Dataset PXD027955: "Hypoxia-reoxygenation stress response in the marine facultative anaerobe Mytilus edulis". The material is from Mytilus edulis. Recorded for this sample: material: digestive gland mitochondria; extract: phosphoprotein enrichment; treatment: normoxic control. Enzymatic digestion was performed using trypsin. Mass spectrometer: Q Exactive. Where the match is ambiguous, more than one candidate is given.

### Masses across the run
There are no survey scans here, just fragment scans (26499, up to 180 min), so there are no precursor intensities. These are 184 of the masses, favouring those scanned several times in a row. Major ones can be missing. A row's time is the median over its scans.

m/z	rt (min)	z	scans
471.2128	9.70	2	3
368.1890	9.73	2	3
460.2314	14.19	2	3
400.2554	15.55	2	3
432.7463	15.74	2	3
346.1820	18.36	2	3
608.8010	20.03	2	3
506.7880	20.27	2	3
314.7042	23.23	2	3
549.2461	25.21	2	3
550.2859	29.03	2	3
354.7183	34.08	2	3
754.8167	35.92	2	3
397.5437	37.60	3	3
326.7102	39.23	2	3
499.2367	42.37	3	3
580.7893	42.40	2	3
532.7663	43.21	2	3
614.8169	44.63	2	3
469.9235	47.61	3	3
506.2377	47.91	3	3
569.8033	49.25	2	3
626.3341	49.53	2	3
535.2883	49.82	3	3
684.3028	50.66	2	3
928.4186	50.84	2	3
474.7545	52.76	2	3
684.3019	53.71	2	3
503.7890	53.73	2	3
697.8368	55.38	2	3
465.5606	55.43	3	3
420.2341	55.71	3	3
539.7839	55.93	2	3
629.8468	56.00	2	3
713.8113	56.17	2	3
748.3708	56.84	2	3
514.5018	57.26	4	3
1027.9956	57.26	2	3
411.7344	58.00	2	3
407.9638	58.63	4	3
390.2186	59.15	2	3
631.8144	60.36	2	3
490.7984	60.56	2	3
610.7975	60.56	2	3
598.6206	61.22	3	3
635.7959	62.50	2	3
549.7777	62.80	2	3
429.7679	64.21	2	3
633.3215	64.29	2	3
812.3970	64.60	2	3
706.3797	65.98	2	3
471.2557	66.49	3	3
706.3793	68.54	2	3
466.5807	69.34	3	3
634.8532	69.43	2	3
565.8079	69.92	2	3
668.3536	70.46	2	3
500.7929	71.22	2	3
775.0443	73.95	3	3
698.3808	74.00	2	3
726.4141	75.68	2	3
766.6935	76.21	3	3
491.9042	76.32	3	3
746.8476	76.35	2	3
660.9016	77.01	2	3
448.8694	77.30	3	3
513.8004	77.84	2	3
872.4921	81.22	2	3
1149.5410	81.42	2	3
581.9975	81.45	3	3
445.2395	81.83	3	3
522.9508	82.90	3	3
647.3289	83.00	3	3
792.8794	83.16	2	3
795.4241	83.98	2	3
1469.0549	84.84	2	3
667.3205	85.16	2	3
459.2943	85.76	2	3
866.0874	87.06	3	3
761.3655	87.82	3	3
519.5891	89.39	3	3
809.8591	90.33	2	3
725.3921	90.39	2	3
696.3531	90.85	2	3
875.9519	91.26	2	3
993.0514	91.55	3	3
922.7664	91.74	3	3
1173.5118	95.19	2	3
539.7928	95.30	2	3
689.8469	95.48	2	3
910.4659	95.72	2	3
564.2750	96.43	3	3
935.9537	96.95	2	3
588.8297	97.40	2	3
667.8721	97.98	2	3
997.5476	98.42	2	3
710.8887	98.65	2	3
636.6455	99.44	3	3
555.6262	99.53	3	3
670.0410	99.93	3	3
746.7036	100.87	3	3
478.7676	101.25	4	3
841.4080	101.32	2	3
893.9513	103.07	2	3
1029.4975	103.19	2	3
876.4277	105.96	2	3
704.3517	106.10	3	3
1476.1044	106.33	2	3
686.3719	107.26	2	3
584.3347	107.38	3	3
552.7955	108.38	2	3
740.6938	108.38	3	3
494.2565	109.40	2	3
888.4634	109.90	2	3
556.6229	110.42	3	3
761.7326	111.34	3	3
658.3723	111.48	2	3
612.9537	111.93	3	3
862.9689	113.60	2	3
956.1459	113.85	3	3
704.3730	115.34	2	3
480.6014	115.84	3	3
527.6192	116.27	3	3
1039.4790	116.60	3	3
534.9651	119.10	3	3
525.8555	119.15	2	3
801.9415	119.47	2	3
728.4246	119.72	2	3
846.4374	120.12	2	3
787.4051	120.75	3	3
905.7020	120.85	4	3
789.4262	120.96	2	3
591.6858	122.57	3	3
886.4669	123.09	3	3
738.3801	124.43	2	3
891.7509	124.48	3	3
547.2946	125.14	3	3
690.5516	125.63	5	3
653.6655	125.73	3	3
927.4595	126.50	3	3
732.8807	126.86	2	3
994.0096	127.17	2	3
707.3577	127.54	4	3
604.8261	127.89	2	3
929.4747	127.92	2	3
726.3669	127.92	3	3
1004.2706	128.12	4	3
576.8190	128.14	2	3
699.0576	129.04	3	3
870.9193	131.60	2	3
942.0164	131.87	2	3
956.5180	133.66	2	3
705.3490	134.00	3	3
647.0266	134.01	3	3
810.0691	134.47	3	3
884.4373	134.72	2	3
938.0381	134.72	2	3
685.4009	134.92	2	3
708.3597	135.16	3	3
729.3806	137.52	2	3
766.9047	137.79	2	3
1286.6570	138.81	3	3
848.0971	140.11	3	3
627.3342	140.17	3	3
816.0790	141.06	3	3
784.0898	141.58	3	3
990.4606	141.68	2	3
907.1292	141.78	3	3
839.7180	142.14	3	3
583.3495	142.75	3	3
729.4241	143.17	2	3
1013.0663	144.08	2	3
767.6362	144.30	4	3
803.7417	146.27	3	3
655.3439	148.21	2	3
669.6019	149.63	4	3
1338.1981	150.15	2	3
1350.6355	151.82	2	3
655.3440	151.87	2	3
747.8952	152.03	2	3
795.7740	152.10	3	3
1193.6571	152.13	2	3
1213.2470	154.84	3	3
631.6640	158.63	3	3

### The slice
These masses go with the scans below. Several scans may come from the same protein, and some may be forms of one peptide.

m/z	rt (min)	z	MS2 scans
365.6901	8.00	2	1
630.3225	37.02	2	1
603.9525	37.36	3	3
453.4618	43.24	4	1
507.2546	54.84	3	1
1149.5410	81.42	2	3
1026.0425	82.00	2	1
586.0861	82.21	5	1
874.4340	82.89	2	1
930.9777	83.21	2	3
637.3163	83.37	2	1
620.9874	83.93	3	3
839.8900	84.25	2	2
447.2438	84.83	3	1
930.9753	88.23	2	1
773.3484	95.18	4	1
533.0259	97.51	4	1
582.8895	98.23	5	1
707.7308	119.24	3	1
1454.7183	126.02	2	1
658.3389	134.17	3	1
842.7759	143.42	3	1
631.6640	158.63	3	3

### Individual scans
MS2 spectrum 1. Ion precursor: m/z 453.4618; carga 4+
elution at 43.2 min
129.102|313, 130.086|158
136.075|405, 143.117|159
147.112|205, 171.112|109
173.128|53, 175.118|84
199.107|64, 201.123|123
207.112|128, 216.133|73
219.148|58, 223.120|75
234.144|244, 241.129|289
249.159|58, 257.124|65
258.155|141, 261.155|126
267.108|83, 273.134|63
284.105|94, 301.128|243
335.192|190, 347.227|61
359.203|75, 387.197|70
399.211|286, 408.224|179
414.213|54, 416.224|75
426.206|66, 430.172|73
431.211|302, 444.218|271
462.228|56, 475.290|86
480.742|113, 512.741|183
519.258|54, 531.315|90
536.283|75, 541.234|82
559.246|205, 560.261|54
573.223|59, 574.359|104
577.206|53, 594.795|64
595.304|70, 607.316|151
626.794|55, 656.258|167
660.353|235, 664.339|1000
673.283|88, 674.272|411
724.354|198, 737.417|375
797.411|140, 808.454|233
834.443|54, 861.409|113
Leading candidate: TREGN[+0.9840]DLYHEM[+15.9949]ITSK
Chance of being right: 99%
Protein: ATP synthase subunit beta (Q6PTH6)
Labelled peaks:
y1-H2O	129.102
y1-NH3	130.086
imm(Y)	136.075
y1	147.112
y2-H2O	216.133
y2	234.144
b2-NH3	241.129
b2	258.155
internal HE	267.108
internal YH-CO	273.134
internal YH	301.128
y3	335.192
a3	359.203
b3	387.197
y7-CH4SO++	399.211
internal LYH	414.213
a4	416.224
b4-H2O	426.206
internal YHE	430.172
y7++	431.211
b4	444.218
y8-CH4SO++	480.742
y8++	512.741
y5-CH4SO	531.315
b5-H2O	541.234
b5	559.246
internal YHEM[+15.9949]	577.206
y10-CH4SO++	594.795
y10++	626.794
b6-H2O	656.258
y6-CH4SO	660.353
b6	674.272
y6	724.354
y7-CH4SO	797.411
y7	861.409

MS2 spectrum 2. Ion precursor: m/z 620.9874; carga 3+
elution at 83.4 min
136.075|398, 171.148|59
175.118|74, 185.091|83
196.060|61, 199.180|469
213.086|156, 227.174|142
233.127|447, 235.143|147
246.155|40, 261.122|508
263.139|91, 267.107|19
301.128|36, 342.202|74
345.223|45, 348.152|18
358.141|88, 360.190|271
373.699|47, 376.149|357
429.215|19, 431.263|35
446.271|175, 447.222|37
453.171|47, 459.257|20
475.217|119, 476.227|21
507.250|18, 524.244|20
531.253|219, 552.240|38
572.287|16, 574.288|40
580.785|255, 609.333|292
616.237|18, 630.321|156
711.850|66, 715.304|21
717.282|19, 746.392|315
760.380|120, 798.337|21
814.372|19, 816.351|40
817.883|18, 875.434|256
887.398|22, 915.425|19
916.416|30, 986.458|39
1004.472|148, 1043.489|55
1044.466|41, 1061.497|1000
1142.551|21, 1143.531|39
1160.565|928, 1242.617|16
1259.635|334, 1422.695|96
Leading candidate: ILDPYVVGEEHYTVAR
Chance of being right: 99%
Protein: ATP synthase subunit beta (Q6PTH6)
Labelled peaks:
imm(Y)	136.075
y1	175.118
internal DP-CO	185.091
a2	199.180
internal DP	213.086
b2	227.174
internal PY-CO	233.127
internal YV-CO	235.143
y2	246.155
internal PY	261.122
internal YV	263.139
internal EH	267.107
internal HY	301.128
b3	342.202
y3	345.223
internal PYV	360.190
y6++	373.699
internal DPY	376.149
y7-H2O++	429.215
y4	446.271
internal GEEH	453.171
internal PYVV	459.257
internal DPYV	475.217
y9++	531.253
y10++	580.785
y5	609.333
y11++	630.321
y12++	711.850
y6	746.392
y13++	760.380
y14++	817.883
y7	875.434
y8-H2O	986.458
y8	1004.472
y9-H2O	1043.489
y9-NH3	1044.466
y9	1061.497
y10-H2O	1142.551
y10-NH3	1143.531
y10	1160.565
y11-NH3	1242.617
y11	1259.635
y12	1422.695

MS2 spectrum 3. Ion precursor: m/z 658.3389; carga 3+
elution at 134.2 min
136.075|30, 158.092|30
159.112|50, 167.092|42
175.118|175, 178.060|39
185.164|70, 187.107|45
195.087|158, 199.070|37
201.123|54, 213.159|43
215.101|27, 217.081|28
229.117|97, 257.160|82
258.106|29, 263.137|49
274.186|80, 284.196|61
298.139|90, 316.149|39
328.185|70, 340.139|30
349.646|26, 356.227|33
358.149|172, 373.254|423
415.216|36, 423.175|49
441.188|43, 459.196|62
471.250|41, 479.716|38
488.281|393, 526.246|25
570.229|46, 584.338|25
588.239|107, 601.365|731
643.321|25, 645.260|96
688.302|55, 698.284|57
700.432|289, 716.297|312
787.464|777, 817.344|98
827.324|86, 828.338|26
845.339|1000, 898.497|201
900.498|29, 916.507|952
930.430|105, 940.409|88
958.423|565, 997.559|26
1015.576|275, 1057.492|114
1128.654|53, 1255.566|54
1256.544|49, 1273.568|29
Leading candidate: GHYTEGAELVESVIDVVR
Chance of being right: 50%
Other possibilities: GHYTEGAELVESVLDVVR (prob. 50%)
The I/L forms fit the peaks equally well.
Protein: Tubulin beta chain (MEDL_7407, A0A8S3QAI2)
Labelled peaks (first sequence):
imm(Y)	136.075
y1-NH3	158.092
internal SV-CO	159.112
a2	167.092
y1	175.118
internal LV-CO	185.164
internal SV	187.107
b2	195.087
internal ES-H2O	199.070
internal VE-CO	201.123
internal LV	213.159
internal DV	215.101
internal ES	217.081
internal VE	229.117
y2-NH3	257.160
internal EGA	258.106
y2	274.186
internal VES-H2O	298.139
internal VES	316.149
internal VID	328.185
b3-H2O	340.139
b7-H2O++	349.646
y3-NH3	356.227
b3	358.149
y3	373.254
internal VESV	415.216
b8++	423.175
b4-H2O	441.188
b4	459.196
y4-NH3	471.250
b9++	479.716
y4	488.281
b5-H2O	570.229
y5-NH3	584.338
b5	588.239
y5	601.365
b6	645.260
a7	688.302
b7-H2O	698.284
y6	700.432
b7	716.297
y7	787.464
a8	817.344
b8-H2O	827.324
b8	845.339
y8-H2O	898.497
y8	916.507
a9	930.430
b9-H2O	940.409
b9	958.423
y9-H2O	997.559
y9	1015.576
b10	1057.492
y10	1128.654
b12	1273.568

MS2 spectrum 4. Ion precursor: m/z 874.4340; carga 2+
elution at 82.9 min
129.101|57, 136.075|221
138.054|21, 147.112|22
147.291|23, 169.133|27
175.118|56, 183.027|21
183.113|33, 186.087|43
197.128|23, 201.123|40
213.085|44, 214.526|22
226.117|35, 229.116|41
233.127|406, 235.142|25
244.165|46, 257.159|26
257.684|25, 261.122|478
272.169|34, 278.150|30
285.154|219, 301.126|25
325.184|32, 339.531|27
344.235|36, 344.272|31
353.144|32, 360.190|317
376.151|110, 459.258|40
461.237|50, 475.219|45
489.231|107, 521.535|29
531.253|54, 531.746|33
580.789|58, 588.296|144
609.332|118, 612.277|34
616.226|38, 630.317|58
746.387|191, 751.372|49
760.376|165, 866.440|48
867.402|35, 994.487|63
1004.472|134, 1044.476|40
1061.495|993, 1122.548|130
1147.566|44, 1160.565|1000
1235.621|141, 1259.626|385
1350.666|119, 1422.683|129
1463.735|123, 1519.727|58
Against scan 2, this peptide measures about 113.09 Da lighter. Shared peaks include scan 2's y9, y9++, y10, y10++, y11, y11++, y12 and y13++. Moved by the same mass: that scan's b3 to 229.116 (b2 here).
Leading candidate: LDPYVVGEEHYTVAR
Chance of being right: 99%
Protein: ATP synthase subunit beta (Q6PTH6)
Labelled peaks:
imm(Y)	136.075
y1	175.118
a2	201.123
internal DP	213.085
b2	229.116
internal PY-CO	233.127
internal PY	261.122
internal HY	301.126
internal PYV	360.190
internal DPY	376.151
internal PYVV	459.258
a4	461.237
b4	489.231
y9++	531.253
y10++	580.789
b5	588.296
y5	609.332
y11++	630.317
y6	746.387
y13-H2O++	751.372
y13++	760.376
y8	1004.472
y9-NH3	1044.476
y9	1061.495
y10	1160.565
y11	1259.626
y12	1422.683
y13	1519.727

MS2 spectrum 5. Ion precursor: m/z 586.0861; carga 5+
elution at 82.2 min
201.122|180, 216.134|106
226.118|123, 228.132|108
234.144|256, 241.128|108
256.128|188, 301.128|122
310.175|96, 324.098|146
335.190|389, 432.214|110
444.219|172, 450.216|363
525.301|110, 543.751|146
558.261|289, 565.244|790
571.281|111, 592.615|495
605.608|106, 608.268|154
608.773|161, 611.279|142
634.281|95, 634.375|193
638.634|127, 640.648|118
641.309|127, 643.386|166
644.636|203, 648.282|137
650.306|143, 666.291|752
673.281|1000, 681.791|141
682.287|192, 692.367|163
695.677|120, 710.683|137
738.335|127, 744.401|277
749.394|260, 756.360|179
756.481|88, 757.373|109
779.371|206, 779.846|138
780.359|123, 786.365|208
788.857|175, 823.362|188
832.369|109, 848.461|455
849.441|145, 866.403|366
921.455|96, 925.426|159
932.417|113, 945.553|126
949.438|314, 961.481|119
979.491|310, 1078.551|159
Against scan 1, the neutral mass is about 1115.58 Da heavier. The peaks in common include that scan's b4, y2 and y3.
Leading candidate: TREGNDLYHEM[+15.9949]ITSK[+57.0215]VISLTDDTSK
Chance of being right: 90%
Protein: ATP synthase subunit beta (Q6PTH6)
Labelled peaks:
internal IS	201.122
y2-H2O	216.134
y2	234.144
b2-NH3	241.128
internal YH	301.128
y3	335.190
y4-H2O	432.214
b4	444.219
y4	450.216
b9++	543.751
b5	558.261
y5	565.244
b10++	608.268
b10++ M+1	608.773
y6-H2O	648.282
y6	666.291
b6	673.281
b11++	681.791
b11++ M+1	682.287
b12++	738.335
y7	779.371
b13-H2O++	779.846
b13-NH3++	780.359
b7	786.365
b13++	788.857
b14-H2O++	823.362
b14++	832.369
y8	866.403
b8-NH3	932.417
b8	949.438
y9-H2O	961.481
y9	979.491
y10	1078.551

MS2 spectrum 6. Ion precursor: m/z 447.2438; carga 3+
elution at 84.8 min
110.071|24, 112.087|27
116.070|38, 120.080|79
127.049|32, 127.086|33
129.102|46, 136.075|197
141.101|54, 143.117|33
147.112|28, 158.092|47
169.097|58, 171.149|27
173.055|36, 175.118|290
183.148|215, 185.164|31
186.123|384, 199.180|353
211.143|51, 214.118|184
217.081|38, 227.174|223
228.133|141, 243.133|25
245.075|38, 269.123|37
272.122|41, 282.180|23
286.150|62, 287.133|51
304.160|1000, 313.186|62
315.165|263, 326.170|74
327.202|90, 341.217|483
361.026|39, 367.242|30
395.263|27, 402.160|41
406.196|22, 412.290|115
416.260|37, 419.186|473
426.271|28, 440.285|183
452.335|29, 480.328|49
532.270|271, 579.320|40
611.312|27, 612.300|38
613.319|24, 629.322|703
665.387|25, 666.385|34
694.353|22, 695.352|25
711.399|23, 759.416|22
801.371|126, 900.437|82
Leading candidate: IINVVGDPIDER
Chance of being right: 99%
Protein: ATP synthase subunit beta (Q6PTH6)
Labelled peaks:
imm(R-NH3)	112.087
y1-NH3	158.092
internal GD	173.055
y1	175.118
internal PI-CO	183.148
internal NV-CO	186.123
a2	199.180
internal PI	211.143
internal NV	214.118
internal DE-CO	217.081
b2	227.174
internal IN	228.133
internal DE	245.075
internal VGD	272.122
y2-H2O	286.150
y2-NH3	287.133
y2	304.160
internal NVV	313.186
y5++	315.165
internal DPI	326.170
internal INV	327.202
b3	341.217
y3-NH3	402.160
a4	412.290
y3	419.186
internal INVV	426.271
b4	440.285
y4	532.270
y5-H2O	611.312
y5-NH3	612.300
y5	629.322
b7	711.399
y7	801.371
y8	900.437

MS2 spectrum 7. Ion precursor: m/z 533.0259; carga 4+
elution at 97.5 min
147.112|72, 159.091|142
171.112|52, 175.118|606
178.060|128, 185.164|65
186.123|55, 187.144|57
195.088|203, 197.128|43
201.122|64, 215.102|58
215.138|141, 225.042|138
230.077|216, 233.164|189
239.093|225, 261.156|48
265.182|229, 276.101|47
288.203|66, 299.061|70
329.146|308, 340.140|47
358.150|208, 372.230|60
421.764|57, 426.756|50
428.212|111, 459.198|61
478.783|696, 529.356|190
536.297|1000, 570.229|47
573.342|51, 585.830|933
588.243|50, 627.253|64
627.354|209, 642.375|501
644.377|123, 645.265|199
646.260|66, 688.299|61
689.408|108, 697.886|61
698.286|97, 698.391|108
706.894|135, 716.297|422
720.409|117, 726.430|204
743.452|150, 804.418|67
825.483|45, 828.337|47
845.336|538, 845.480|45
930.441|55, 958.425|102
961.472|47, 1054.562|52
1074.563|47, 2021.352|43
Leading candidate: GHYTEGAELVESVLDVVRR
Chance of being right: 80%
Other possibilities: GHYTEGAELVESLVDVVRR (prob. 10%)
The order of two neighbouring residues is in doubt.
Protein: Tubulin beta chain (MEDL_7407, A0A8S3QAI2), if the peptide is right
Labelled peaks (first sequence):
y1	175.118
b2	195.088
y4++	265.182
b3-H2O	340.140
b3	358.150
b4	459.198
y4	529.356
b5-H2O	570.229
b5	588.243
b6-H2O	627.253
y5-NH3	627.354
y5	644.377
b6	645.265
a7	688.299
b7-H2O	698.286
y12-H2O++	698.391
b7	716.297
b8	845.336
b9	958.425

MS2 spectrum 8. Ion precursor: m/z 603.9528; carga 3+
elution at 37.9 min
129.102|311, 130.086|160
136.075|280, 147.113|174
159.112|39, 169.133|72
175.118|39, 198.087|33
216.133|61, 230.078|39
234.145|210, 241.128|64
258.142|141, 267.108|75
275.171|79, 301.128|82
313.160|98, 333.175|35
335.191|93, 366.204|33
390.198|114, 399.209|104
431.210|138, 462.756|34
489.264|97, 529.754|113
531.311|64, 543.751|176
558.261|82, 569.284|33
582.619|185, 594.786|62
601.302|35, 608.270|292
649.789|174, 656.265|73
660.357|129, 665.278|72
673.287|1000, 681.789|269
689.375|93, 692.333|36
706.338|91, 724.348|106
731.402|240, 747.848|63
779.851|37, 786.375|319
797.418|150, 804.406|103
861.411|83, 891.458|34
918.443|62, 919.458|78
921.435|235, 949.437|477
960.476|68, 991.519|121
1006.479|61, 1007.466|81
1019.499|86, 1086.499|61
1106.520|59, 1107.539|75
Relative to scan 1, the neutral mass is about 0.98 Da lighter. The peaks in common include that scan's y1, y2, y3, y6, y7 and y7++. Shifted by that mass: that scan's b5 to 558.261, b6 to 673.287.
Leading candidate: TREGNDLYHEM[+15.9949]ITSK
Chance of being right: 99%
Protein: ATP synthase subunit beta (Q6PTH6)
Labelled peaks:
y1-H2O	129.102
y1-NH3	130.086
imm(Y)	136.075
y1	147.113
y2-H2O	216.133
internal ND	230.078
y2	234.145
b2-NH3	241.128
internal HE	267.108
internal YH	301.128
y3	335.191
y7-CH4SO++	399.209
y7++	431.210
y5-CH4SO	531.311
b9++	543.751
b5	558.261
y9++	569.284
precursor-CH4SO+++	582.619
b10++	608.270
b6-NH3	656.265
y6-CH4SO	660.357
b6	673.287
b11++	681.789
y6-H2O	706.338
y6	724.348
b13-H2O++	779.851
b7	786.375
y7-CH4SO	797.418
y7	861.411
a8	921.435
b8	949.437
y8-CH4SO	960.476
b9	1086.499

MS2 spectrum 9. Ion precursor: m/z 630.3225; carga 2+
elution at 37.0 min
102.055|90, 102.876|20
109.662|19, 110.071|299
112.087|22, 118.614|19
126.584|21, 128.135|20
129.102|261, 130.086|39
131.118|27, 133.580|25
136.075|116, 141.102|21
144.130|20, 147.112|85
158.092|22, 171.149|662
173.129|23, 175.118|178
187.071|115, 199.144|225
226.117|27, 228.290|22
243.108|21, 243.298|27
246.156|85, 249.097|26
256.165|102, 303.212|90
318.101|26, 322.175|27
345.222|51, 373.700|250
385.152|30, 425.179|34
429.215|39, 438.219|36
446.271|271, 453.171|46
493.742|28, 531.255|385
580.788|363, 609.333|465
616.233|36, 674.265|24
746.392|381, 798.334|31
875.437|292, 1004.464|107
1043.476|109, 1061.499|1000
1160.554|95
Against scan 4, the neutral mass is about 488.22 Da lighter. Shared peaks include that scan's y1, y5, y6, y9, y9++, y10 and y10++.
Leading candidate: VVGEEHYTVAR
Chance of being right: 99%
Protein: ATP synthase subunit beta (Q6PTH6)
Labelled peaks:
imm(E)	102.055
imm(H)	110.071
imm(R-NH3)	112.087
imm(Y)	136.075
y1-NH3	158.092
a2	171.149
y1	175.118
internal GE	187.071
b2	199.144
y2	246.156
b3	256.165
y3	345.222
y6++	373.700
y7-H2O++	429.215
y7++	438.219
y4	446.271
internal GEEH	453.171
y8-H2O++	493.742
y9++	531.255
y10++	580.788
y5	609.333
y6	746.392
y7	875.437
y9	1061.499
y10	1160.554

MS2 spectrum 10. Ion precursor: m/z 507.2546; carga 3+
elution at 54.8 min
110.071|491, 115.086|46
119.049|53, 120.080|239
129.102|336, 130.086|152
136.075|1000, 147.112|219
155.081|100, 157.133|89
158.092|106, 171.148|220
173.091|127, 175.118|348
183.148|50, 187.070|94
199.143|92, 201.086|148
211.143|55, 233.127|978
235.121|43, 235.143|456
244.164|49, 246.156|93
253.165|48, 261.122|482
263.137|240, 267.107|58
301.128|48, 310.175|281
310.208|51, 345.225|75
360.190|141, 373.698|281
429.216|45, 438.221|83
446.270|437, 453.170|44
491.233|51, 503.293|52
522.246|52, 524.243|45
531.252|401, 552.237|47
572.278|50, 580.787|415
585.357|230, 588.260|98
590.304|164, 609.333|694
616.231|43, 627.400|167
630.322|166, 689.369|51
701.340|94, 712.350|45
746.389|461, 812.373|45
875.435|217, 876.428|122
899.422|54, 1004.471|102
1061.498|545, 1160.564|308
Relative to scan 4, this peptide measures about 228.11 Da lighter. Shared peaks include scan 4's y5, y6, y8, y9, y9++, y10, y10++ and y11++. Shifted by that mass: scan 4's b4 to 261.122 (b2 here), b5 to 360.190 (b3 here).
Leading candidate: PYVVGEEHYTVAR
Chance of being right: 99%
Protein: ATP synthase subunit beta (Q6PTH6)
Labelled peaks:
imm(H)	110.071
imm(Y)	136.075
y1-NH3	158.092
internal VV-CO	171.148
y1	175.118
internal GE	187.070
internal VV	199.143
a2	233.127
internal YV-CO	235.143
y2	246.156
b2	261.122
internal YV	263.137
internal EH	267.107
internal HY	301.128
y3	345.225
b3	360.190
y6++	373.698
y7-H2O++	429.216
y7++	438.221
y4	446.270
internal GEEH	453.170
y9-H2O++	522.246
y9++	531.252
y10-NH3++	572.278
y10++	580.787
y5	609.333
y11++	630.322
y6	746.389
y7	875.435
y8	1004.471
y9	1061.498
y10	1160.564

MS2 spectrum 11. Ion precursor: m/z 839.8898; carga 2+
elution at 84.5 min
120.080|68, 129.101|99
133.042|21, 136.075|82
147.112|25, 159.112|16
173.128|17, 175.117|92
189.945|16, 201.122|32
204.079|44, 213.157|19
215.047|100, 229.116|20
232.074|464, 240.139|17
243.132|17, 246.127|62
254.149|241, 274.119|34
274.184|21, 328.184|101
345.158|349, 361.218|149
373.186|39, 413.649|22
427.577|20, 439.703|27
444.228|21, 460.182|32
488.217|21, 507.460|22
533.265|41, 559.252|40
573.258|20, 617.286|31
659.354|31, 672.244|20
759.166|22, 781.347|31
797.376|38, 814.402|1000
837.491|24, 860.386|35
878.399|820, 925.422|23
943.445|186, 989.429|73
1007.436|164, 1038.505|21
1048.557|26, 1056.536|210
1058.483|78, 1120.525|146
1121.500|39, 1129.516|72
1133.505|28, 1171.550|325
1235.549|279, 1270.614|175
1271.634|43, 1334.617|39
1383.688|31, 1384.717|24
Leading candidate: AC[+57.0215]LVDLEPGTM[+15.9949]DSVR
Chance of being right: 99%
Protein: Tubulin beta chain (MEDL_7407, A0A8S3QAI2)
Labelled peaks:
imm(C(cam))	133.042
y1	175.117
internal DL-CO	201.122
a2	204.079
internal LV	213.157
internal DL	229.116
b2	232.074
internal LE	243.132
internal C[+57.0215]L-CO	246.127
internal C[+57.0215]L	274.119
y2	274.184
internal LVD	328.184
b3	345.158
y3	361.218
internal C[+57.0215]LV	373.186
y8++	439.703
b4	444.228
internal C[+57.0215]LVD	488.217
b5	559.252
y7	781.347
y8-CH4SO	814.402
y8-H2O	860.386
y8	878.399
y9-CH4SO	943.445
y9-H2O	989.429
y9	1007.436
y10	1120.525
y11-CH4SO	1171.550
y11	1235.549
y12-CH4SO	1270.614
y12	1334.617

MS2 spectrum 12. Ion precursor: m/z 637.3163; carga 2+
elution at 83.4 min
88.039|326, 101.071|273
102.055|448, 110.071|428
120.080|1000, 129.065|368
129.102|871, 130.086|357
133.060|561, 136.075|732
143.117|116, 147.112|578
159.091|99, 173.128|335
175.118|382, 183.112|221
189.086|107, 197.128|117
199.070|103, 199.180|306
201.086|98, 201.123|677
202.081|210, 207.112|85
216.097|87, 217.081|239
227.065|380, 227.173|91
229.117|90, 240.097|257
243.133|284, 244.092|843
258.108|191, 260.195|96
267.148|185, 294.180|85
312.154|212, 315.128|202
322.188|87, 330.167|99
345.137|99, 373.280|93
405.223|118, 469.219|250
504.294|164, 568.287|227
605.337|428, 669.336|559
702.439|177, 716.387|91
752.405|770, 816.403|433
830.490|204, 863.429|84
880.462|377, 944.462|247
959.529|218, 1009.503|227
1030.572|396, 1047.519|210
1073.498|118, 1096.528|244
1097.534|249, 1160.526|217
Leading candidate: ISEQFTVM[+15.9949]FR
Chance of being right: 99%
Protein: Tubulin beta chain (MEDL_7407, A0A8S3QAI2)
Labelled peaks:
imm(Q)	101.071
imm(E)	102.055
imm(F)	120.080
a2	173.128
y1	175.118
b2-H2O	183.112
b2	201.123
b3-H2O	312.154
y2	322.188
b3	330.167
internal SEQ	345.137
y3-CH4SO	405.223
y3	469.219
y4-CH4SO	504.294
y4	568.287
y5-CH4SO	605.337
y5	669.336
y6-CH4SO	752.405
y6	816.403
y7-CH4SO	880.462
y7	944.462
y8-CH4SO	1009.503
y8	1073.498
y9	1160.526

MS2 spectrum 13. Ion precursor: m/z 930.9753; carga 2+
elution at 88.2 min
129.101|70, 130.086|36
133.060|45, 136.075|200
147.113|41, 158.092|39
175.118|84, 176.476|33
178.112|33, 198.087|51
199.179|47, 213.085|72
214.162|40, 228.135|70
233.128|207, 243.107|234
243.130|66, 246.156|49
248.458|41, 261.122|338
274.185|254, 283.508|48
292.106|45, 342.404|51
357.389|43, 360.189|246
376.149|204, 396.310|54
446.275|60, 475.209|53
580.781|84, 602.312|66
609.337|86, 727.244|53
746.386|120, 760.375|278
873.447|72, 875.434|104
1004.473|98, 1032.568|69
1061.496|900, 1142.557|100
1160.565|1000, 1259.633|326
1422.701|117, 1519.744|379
Same neutral mass as scan 2, in a different charge state, but 5 min later. Shared peaks include that scan's y7, y8, y9, y10, y10++, y11, y12 and y13++.
Leading candidate: ILDPYVVGEEHYTVAR
Chance of being right: 99%
Protein: ATP synthase subunit beta (Q6PTH6)
Labelled peaks:
imm(Y)	136.075
y1-NH3	158.092
y1	175.118
a2	199.179
internal DP	213.085
internal PY-CO	233.128
y2	246.156
internal PY	261.122
internal PYV	360.189
internal DPY	376.149
y4	446.275
y10++	580.781
b5	602.312
y5	609.337
y6	746.386
y13++	760.375
y7	875.434
y8	1004.473
y9	1061.496
y10-H2O	1142.557
y10	1160.565
y11	1259.633
y12	1422.701
y13	1519.744

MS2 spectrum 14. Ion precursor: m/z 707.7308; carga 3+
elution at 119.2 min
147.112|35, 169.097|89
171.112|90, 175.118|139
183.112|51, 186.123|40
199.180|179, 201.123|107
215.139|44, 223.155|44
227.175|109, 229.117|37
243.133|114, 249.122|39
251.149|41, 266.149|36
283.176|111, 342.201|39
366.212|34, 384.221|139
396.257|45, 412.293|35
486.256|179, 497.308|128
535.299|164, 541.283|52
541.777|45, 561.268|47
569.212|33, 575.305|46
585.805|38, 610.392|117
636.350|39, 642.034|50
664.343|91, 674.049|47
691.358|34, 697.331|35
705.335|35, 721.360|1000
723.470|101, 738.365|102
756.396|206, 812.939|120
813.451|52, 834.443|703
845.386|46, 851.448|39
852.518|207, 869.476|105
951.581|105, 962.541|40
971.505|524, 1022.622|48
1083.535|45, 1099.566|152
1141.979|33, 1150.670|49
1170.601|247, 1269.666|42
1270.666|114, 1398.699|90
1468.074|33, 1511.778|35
Leading candidate: TPK[+57.0215]LILEVAQHLGENFVR
Chance of being right: 70%
Other possibilities: another sequence or form (prob. 30%)
Protein: ATP synthase subunit beta (Q6PTH6), if the peptide is right
Labelled peaks:
a2	171.112
y1	175.118
internal LI-CO	199.180
internal EV-CO	201.123
internal LE-CO	215.139
internal HL-CO	223.155
internal LI	227.175
internal EV	229.117
internal LE	243.133
internal HL	251.149
internal PK[+57.0215]	283.176
internal LEV	342.201
b3-H2O	366.212
b3	384.221
internal PK[+57.0215]L	396.257
internal K[+57.0215]LI	412.293
y8++	486.256
b4	497.308
y4	535.299
y9-H2O++	541.283
y9-NH3++	541.777
y10++	585.805
b5	610.392
y5	664.343
y17+++	674.049
y12-NH3++	691.358
y6	721.360
b6	723.470
y13++	756.396
y14++	812.939
y7	834.443
b7	852.518
y15++	869.476
b8	951.581
y8	971.505
b9	1022.622
y9	1099.566
b10	1150.670
y10	1170.601
y11	1269.666
y12	1398.699
y13	1511.778

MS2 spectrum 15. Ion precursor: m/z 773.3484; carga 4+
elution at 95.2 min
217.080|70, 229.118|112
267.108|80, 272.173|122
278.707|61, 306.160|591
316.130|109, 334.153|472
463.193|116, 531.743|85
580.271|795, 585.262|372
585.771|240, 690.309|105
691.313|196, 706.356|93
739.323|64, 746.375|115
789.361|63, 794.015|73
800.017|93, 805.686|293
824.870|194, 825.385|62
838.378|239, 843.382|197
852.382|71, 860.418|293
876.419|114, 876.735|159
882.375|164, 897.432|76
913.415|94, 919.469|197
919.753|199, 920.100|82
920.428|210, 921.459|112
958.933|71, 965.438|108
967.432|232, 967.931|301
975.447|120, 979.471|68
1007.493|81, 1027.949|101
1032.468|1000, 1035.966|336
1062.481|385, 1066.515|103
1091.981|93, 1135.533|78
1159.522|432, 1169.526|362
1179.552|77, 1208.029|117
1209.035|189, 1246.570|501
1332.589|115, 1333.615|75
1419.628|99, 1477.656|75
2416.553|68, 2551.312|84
Leading candidate: FWEVISQEHGIDATGSYHGDNSNQLER as its M+1 isotope
Chance of being right: 70%
Other possibilities: FWEVISQ[+0.9840]EHGIDATGSYHGDNSNQLER (prob. 15%)
A deamidated peptide is hard to tell from a heavier isotope of the unmodified one.
Protein: Tubulin beta chain (MEDL_7407, A0A8S3QAI2)
Labelled peaks (first sequence):
internal EV	229.118
internal EH	267.108
a2	306.160
internal WE	316.130
b2	334.153
b3	463.193
y10++	585.262
y6	746.375
y22+++	805.686
y15++	824.870
y23+++	843.382
y7	860.418
y16++	882.375
y18-NH3++	958.933
y18++	967.432
y18++ M+1	967.931
y8	975.447
y9	1032.468
y19++	1035.966
y20-NH3++	1091.981
y10	1169.526
y22++	1208.029
y11	1332.589
y12	1419.628

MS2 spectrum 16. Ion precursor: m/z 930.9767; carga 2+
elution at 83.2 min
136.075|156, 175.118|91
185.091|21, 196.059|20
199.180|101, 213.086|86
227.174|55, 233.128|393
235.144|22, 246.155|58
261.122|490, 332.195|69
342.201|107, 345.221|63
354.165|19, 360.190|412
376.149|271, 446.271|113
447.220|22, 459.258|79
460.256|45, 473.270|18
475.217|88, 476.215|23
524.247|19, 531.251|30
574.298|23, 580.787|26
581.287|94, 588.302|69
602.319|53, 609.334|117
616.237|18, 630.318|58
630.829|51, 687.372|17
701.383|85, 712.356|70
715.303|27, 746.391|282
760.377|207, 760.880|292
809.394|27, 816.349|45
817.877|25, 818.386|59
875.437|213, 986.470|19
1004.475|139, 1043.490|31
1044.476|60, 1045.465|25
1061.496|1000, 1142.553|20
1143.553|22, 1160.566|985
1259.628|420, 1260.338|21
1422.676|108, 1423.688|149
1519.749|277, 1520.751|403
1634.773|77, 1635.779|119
Same neutral mass as scan 2, at another charge and at about the same time. Recurring here: scan 2's y8, y9, y9++, y10, y10++, y11, y11++ and y13++.
Leading candidate: ILDPYVVGEEHYTVAR
Chance of being right: 99%
Protein: ATP synthase subunit beta (Q6PTH6)
Labelled peaks:
imm(Y)	136.075
y1	175.118
internal DP-CO	185.091
a2	199.180
internal DP	213.086
b2	227.174
internal PY-CO	233.128
y2	246.155
internal PY	261.122
b3	342.201
y3	345.221
internal PYV	360.190
internal DPY	376.149
y4	446.271
internal PYVV	459.258
internal DPYV	475.217
y9++	531.251
y10++	580.787
b5	602.319
y5	609.334
y11++	630.318
b6	701.383
y6	746.391
y13++	760.377
y13++ M+1	760.880
y7	875.437
y8-H2O	986.470
y8	1004.475
y9-H2O	1043.490
y9-NH3	1044.476
y9	1061.496
y10-H2O	1142.553
y10-H2O M+1	1143.553
y10	1160.566
y11	1259.628
y13	1519.749
y13 M+1	1520.751
y14	1634.773
y14 M+1	1635.779

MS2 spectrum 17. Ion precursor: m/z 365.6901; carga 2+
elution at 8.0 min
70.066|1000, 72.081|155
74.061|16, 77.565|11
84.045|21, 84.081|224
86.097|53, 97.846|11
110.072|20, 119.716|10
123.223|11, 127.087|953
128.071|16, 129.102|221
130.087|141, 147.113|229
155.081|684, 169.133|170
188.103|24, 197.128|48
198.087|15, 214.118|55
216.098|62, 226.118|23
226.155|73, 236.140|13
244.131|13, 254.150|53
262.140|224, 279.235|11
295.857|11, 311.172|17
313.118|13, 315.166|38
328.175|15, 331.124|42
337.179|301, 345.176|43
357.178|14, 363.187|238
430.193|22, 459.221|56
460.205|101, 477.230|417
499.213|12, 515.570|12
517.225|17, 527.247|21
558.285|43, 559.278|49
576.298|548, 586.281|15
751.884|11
Leading candidate: GPVNTDK
Chance of being right: 99%
Protein: ATP synthase subunit beta (Q6PTH6)
Labelled peaks:
imm(P)	70.066
imm(V)	72.081
imm(T)	74.061
imm(K-NH3)	84.081
a2	127.087
y1-H2O	129.102
y1-NH3	130.087
y1	147.113
b2	155.081
internal PV-CO	169.133
internal NT-CO	188.103
internal PV	197.128
internal NT-H2O	198.087
internal VN	214.118
internal NT	216.098
a3	226.155
b3-H2O	236.140
y2-H2O	244.131
b3	254.150
y2	262.140
internal PVN	311.172
internal VNT	315.166
y6-H2O++	328.175
internal NTD	331.124
y6++	337.179
y3-H2O	345.176
precursor-NH3++	357.178
y3	363.187
internal VNTD	430.193
y4-H2O	459.221
y4-NH3	460.205
y4	477.230
internal PVNTD	527.247
y5-H2O	558.285
y5-NH3	559.278
y5	576.298

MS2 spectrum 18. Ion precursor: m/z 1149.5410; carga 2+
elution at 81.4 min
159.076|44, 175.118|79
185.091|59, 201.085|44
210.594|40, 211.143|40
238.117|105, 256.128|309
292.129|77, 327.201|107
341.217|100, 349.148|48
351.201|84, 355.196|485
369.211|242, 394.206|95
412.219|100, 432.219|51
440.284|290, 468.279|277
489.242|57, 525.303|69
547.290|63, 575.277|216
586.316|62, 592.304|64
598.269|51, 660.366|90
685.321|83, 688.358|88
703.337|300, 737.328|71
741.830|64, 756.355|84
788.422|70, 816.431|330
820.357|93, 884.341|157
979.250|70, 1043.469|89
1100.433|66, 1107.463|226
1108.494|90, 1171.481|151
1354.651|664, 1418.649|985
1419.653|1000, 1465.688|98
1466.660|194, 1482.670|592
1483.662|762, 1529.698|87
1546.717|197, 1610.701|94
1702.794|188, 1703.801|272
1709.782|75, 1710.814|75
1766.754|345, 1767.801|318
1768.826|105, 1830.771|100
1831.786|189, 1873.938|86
Leading candidate: IPSAVGYQPTLATDM[+15.9949]GTM[+15.9949]QER
Chance of being right: 99%
Protein: ATP synthase subunit beta (Q6PTH6)
Labelled peaks:
y1	175.118
b2	211.143
internal PSA-H2O	238.117
internal PSA	256.128
a4	341.217
internal GYQ	349.148
b4-H2O	351.201
internal PSAV	355.196
b4	369.211
internal PSAVG	412.219
y3	432.219
a5	440.284
b5	468.279
b6	525.303
internal PSAVGY	575.277
a7	660.366
b7	688.358
y6	737.328
y13++	741.830
a8	788.422
b8	816.431
y7-CH4SO	820.357
y9	1100.433
y10-CH4SO	1107.463
y10	1171.481
y13-CH4SO	1418.649
y13-CH4SO M+1	1419.653
y13	1482.670
y13 M+1	1483.662
y14-CH4SO	1546.717
y14	1610.701
b17-NH3	1702.794
b17-NH3 M+1	1703.801
y15-CH4SO	1709.782
y16	1830.771
y16 M+1	1831.786

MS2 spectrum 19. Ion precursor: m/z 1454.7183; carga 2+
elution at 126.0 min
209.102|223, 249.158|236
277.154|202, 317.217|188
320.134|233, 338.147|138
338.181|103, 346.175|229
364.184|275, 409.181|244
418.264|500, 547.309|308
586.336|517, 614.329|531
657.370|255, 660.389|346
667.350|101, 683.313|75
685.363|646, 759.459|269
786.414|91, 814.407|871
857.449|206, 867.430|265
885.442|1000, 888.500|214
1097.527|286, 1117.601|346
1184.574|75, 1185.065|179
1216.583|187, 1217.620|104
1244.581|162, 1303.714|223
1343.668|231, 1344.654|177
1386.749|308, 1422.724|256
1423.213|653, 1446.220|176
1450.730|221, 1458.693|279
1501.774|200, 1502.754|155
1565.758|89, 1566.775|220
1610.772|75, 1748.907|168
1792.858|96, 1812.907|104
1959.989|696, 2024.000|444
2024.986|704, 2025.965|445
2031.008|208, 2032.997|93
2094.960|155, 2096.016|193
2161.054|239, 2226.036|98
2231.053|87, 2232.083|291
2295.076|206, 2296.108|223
Leading candidate: YLSIHAEAPDFVDM[+15.9949]SVTQEVLETGIK
Chance of being right: 99%
Protein: ATP synthase subunit beta (Q6PTH6)
Labelled peaks:
internal HA	209.102
a2	249.158
b2	277.154
y3	317.217
internal HAE-H2O	320.134
internal HAE	338.147
internal SIH	338.181
b3-H2O	346.175
b3	364.184
internal HAEA	409.181
y4	418.264
y5	547.309
a5	586.336
b5	614.329
a6	657.370
y6	660.389
b6-H2O	667.350
b6	685.363
y7	759.459
a7	786.414
b7	814.407
a8	857.449
b8-H2O	867.430
b8	885.442
y8	888.500
b10	1097.527
y10	1117.601
y22-CH4SO++	1184.574
y22++	1216.583
b11	1244.581
y12	1303.714
b12	1343.668
y13-CH4SO	1386.749
precursor-NH3++	1446.220
y13	1450.730
b13	1458.693
y14-CH4SO	1501.774
y14	1565.758
y18-CH4SO	1959.989
y18	2024.000
y18 M+1	2024.986
y19-CH4SO	2031.008
b20-H2O	2231.053
y21	2295.076

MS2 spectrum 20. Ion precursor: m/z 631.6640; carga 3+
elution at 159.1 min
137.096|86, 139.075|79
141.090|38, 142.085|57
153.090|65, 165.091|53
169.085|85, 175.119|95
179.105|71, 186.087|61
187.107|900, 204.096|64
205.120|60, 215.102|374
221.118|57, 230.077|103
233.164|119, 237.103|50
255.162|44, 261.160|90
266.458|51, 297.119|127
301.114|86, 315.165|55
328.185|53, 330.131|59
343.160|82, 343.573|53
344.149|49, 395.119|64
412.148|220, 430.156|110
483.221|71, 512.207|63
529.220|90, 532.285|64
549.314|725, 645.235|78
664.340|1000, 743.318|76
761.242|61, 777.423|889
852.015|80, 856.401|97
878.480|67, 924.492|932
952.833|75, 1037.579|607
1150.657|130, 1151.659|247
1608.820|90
Leading candidate: DVEGQDVLLFIDNIFR
Chance of being right: 99%
Protein: ATP synthase subunit beta (Q6PTH6) (or a close relative)
Labelled peaks:
y1	175.119
internal GQ	186.087
a2	187.107
b2	215.102
internal DN	230.077
internal LF-CO	233.164
internal LF	261.160
internal GQD	301.114
internal DVL	328.185
internal QDV	343.160
b3	344.149
internal EGQD	430.156
b5	529.220
y4-NH3	532.285
y4	549.314
y5	664.340
b7	743.318
y6	777.423
b8	856.401
y7	924.492
y8	1037.579
y9	1150.657

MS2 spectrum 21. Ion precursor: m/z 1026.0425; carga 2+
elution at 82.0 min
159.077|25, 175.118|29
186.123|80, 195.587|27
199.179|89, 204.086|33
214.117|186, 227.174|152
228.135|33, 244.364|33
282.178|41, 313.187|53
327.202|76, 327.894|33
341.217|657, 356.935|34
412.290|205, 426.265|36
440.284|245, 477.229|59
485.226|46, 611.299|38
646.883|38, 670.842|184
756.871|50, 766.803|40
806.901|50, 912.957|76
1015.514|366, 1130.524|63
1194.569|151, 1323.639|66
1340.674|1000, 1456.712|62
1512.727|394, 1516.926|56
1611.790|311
Compared with scan 6, this peptide measures about 711.36 Da heavier. Shared peaks include that scan's b2, b3 and b4. Moved by the same mass, divided by the ion's charge: scan 6's y2 to 1015.514 (y9 here), y5 to 1340.674 (y12 here), y5++ to 670.842 (y12++ here), y7 to 1512.727 (y14 here), y8 to 1611.790 (y15 here).
Leading candidate: IINVVGDPIDERGPVNTDK
Chance of being right: 90%
Protein: ATP synthase subunit beta (Q6PTH6)
Labelled peaks:
internal NV-CO	186.123
a2	199.179
internal NV	214.117
b2	227.174
internal IN	228.135
internal NVV	313.187
internal INV	327.202
b3	341.217
a4	412.290
b4	440.284
y4	477.229
y12++	670.842
y14++	756.871
y17++	912.957
y9	1015.514
y12-NH3	1323.639
y12	1340.674
y14	1512.727
y15	1611.790

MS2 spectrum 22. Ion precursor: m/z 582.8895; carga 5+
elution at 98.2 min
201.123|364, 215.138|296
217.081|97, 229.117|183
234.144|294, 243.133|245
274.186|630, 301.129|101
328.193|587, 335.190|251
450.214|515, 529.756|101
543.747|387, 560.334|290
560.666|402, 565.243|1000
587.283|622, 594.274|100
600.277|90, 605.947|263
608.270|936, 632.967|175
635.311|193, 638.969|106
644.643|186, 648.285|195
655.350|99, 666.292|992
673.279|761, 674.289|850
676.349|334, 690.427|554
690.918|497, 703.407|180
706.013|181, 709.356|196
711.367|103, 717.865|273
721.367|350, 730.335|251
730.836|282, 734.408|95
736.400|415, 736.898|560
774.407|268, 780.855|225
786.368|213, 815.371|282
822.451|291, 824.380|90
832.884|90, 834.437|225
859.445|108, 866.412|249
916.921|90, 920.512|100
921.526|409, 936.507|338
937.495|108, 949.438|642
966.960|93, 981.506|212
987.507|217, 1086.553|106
Against scan 5, the neutral mass is about 15.98 Da lighter. The peaks in common include that scan's b9++, b10++, y2, y3, y4, y5, y6 and y8. Moved by the same mass, divided by the ion's charge: scan 5's b12++ to 730.335, b13++ to 780.855, b14++ to 824.380.
Leading candidate: TREGNDLYHEMITSK[+57.0215]VISLTDDTSK
Chance of being right: 85%
Other possibilities: another sequence or form (prob. 15%)
Protein: ATP synthase subunit beta (Q6PTH6)
Labelled peaks:
internal IS	201.123
internal IT	215.138
internal TD	217.081
internal DL	229.117
y2	234.144
internal YH	301.129
y3	335.190
y4	450.214
b9++	543.747
y5	565.243
b10++	608.270
b16+++	644.643
y6-H2O	648.285
y6	666.292
b6	673.279
b18+++	711.367
y13-NH3++	717.865
b12++	730.335
b12++ M+1	730.836
y14-NH3++	774.407
b13++	780.855
b7	786.368
b14-H2O++	815.371
b14++	824.380
y8	866.412
b15++	916.921
b8	949.438
y17++	981.506

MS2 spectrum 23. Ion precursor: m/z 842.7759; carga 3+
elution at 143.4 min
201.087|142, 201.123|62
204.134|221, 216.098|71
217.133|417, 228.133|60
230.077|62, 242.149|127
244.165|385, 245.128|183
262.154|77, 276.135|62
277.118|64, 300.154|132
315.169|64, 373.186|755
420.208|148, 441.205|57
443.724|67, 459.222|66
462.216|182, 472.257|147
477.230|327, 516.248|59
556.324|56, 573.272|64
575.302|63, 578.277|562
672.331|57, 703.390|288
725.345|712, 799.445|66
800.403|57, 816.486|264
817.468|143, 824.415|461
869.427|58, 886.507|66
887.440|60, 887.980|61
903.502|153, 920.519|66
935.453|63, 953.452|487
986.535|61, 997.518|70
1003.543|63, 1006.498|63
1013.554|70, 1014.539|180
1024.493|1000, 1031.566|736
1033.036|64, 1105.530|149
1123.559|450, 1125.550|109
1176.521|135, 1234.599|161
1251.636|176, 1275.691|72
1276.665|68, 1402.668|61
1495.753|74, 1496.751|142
Leading candidate: KIQWFLSQPFQVAEVFTGSEGK
Chance of being right: 99%
Protein: ATP synthase subunit beta (Q6PTH6)
Labelled peaks:
internal AE	201.087
internal LS	201.123
y2	204.134
internal SQ	216.098
internal PF-CO	217.133
internal QV	228.133
internal IQ	242.149
internal PF	245.128
internal FQ	276.135
internal VAE	300.154
y3-H2O	315.169
internal QPF	373.186
y4	420.208
y5-H2O	459.222
internal QWF	462.216
internal PFQV	472.257
y5	477.230
b4	556.324
y6	578.277
internal PFQVAE	672.331
b5	703.390
y7	725.345
b6-NH3	799.445
y8	824.415
b7	903.502
y9-H2O	935.453
y9	953.452
b8-H2O	1013.554
b8-NH3	1014.539
y10	1024.493
b8	1031.566
y11	1123.559
y12-NH3	1234.599
b10	1275.691
y14	1495.753

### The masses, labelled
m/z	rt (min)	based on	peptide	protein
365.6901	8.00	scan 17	GPVNTDK	ATP synthase subunit beta (Q6PTH6)
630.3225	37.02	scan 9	VVGEEHYTVAR	ATP synthase subunit beta (Q6PTH6)
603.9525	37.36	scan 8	TREGNDLYHEM[+15.9949]ITSK	ATP synthase subunit beta (Q6PTH6)
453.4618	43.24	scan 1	TREGN[+0.9840]DLYHEM[+15.9949]ITSK	ATP synthase subunit beta (Q6PTH6)
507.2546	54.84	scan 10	PYVVGEEHYTVAR	ATP synthase subunit beta (Q6PTH6)
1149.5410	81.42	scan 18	IPSAVGYQPTLATDM[+15.9949]GTM[+15.9949]QER	ATP synthase subunit beta (Q6PTH6)
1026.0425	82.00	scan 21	IINVVGDPIDERGPVNTDK	ATP synthase subunit beta (Q6PTH6)
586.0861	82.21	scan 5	TREGNDLYHEM[+15.9949]ITSK[+57.0215]VISLTDDTSK	ATP synthase subunit beta (Q6PTH6)
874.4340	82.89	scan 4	LDPYVVGEEHYTVAR	ATP synthase subunit beta (Q6PTH6)
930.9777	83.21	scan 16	ILDPYVVGEEHYTVAR	ATP synthase subunit beta (Q6PTH6)
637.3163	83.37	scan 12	ISEQFTVM[+15.9949]FR	Tubulin beta chain (A0A8S3QAI2)
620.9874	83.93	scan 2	ILDPYVVGEEHYTVAR	ATP synthase subunit beta (Q6PTH6)
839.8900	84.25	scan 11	AC[+57.0215]LVDLEPGTM[+15.9949]DSVR	Tubulin beta chain (A0A8S3QAI2)
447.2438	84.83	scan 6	IINVVGDPIDER	ATP synthase subunit beta (Q6PTH6)
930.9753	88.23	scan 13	ILDPYVVGEEHYTVAR	ATP synthase subunit beta (Q6PTH6)
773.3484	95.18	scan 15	FWEVISQEHGIDATGSYHGDNSNQLER as its M+1 isotope (uncertain)	Tubulin beta chain (A0A8S3QAI2)
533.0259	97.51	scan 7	GHYTEGAELVESVLDVVRR (uncertain)	Tubulin beta chain (A0A8S3QAI2), if the peptide is right
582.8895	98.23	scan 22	TREGNDLYHEMITSK[+57.0215]VISLTDDTSK	ATP synthase subunit beta (Q6PTH6)
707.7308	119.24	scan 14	TPK[+57.0215]LILEVAQHLGENFVR (uncertain)	ATP synthase subunit beta (Q6PTH6), if the peptide is right
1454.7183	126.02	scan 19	YLSIHAEAPDFVDM[+15.9949]SVTQEVLETGIK	ATP synthase subunit beta (Q6PTH6)
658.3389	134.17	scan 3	GHYTEGAELVESVIDVVR (I or L uncertain)	Tubulin beta chain (A0A8S3QAI2)
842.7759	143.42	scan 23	KIQWFLSQPFQVAEVFTGSEGK	ATP synthase subunit beta (Q6PTH6)
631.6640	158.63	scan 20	DVEGQDVLLFIDNIFR	ATP synthase subunit beta (Q6PTH6) (or a close relative)

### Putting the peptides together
- Scans 1, 2, 4, 5, 6, 8, 9, 10, 13, 16, 17, 18, 19, 20, 21, 22 and 23: 13 peptides of ATP synthase subunit beta (Q6PTH6). These scans cover residues 67-111, 163-187, 218-233, 248-268, 330-345 and 382-403 of its 427 residues. 1 of the peptides could also come from a close relative. Scan 14 may belong here too.
- Scans 3, 11, 12 and 15: 4 peptides of Tubulin beta chain (MEDL_7407, A0A8S3QAI2). These scans cover residues 20-46, 63-77, 104-121 and 381-390 of its 449 residues. Scan 7 may belong here too.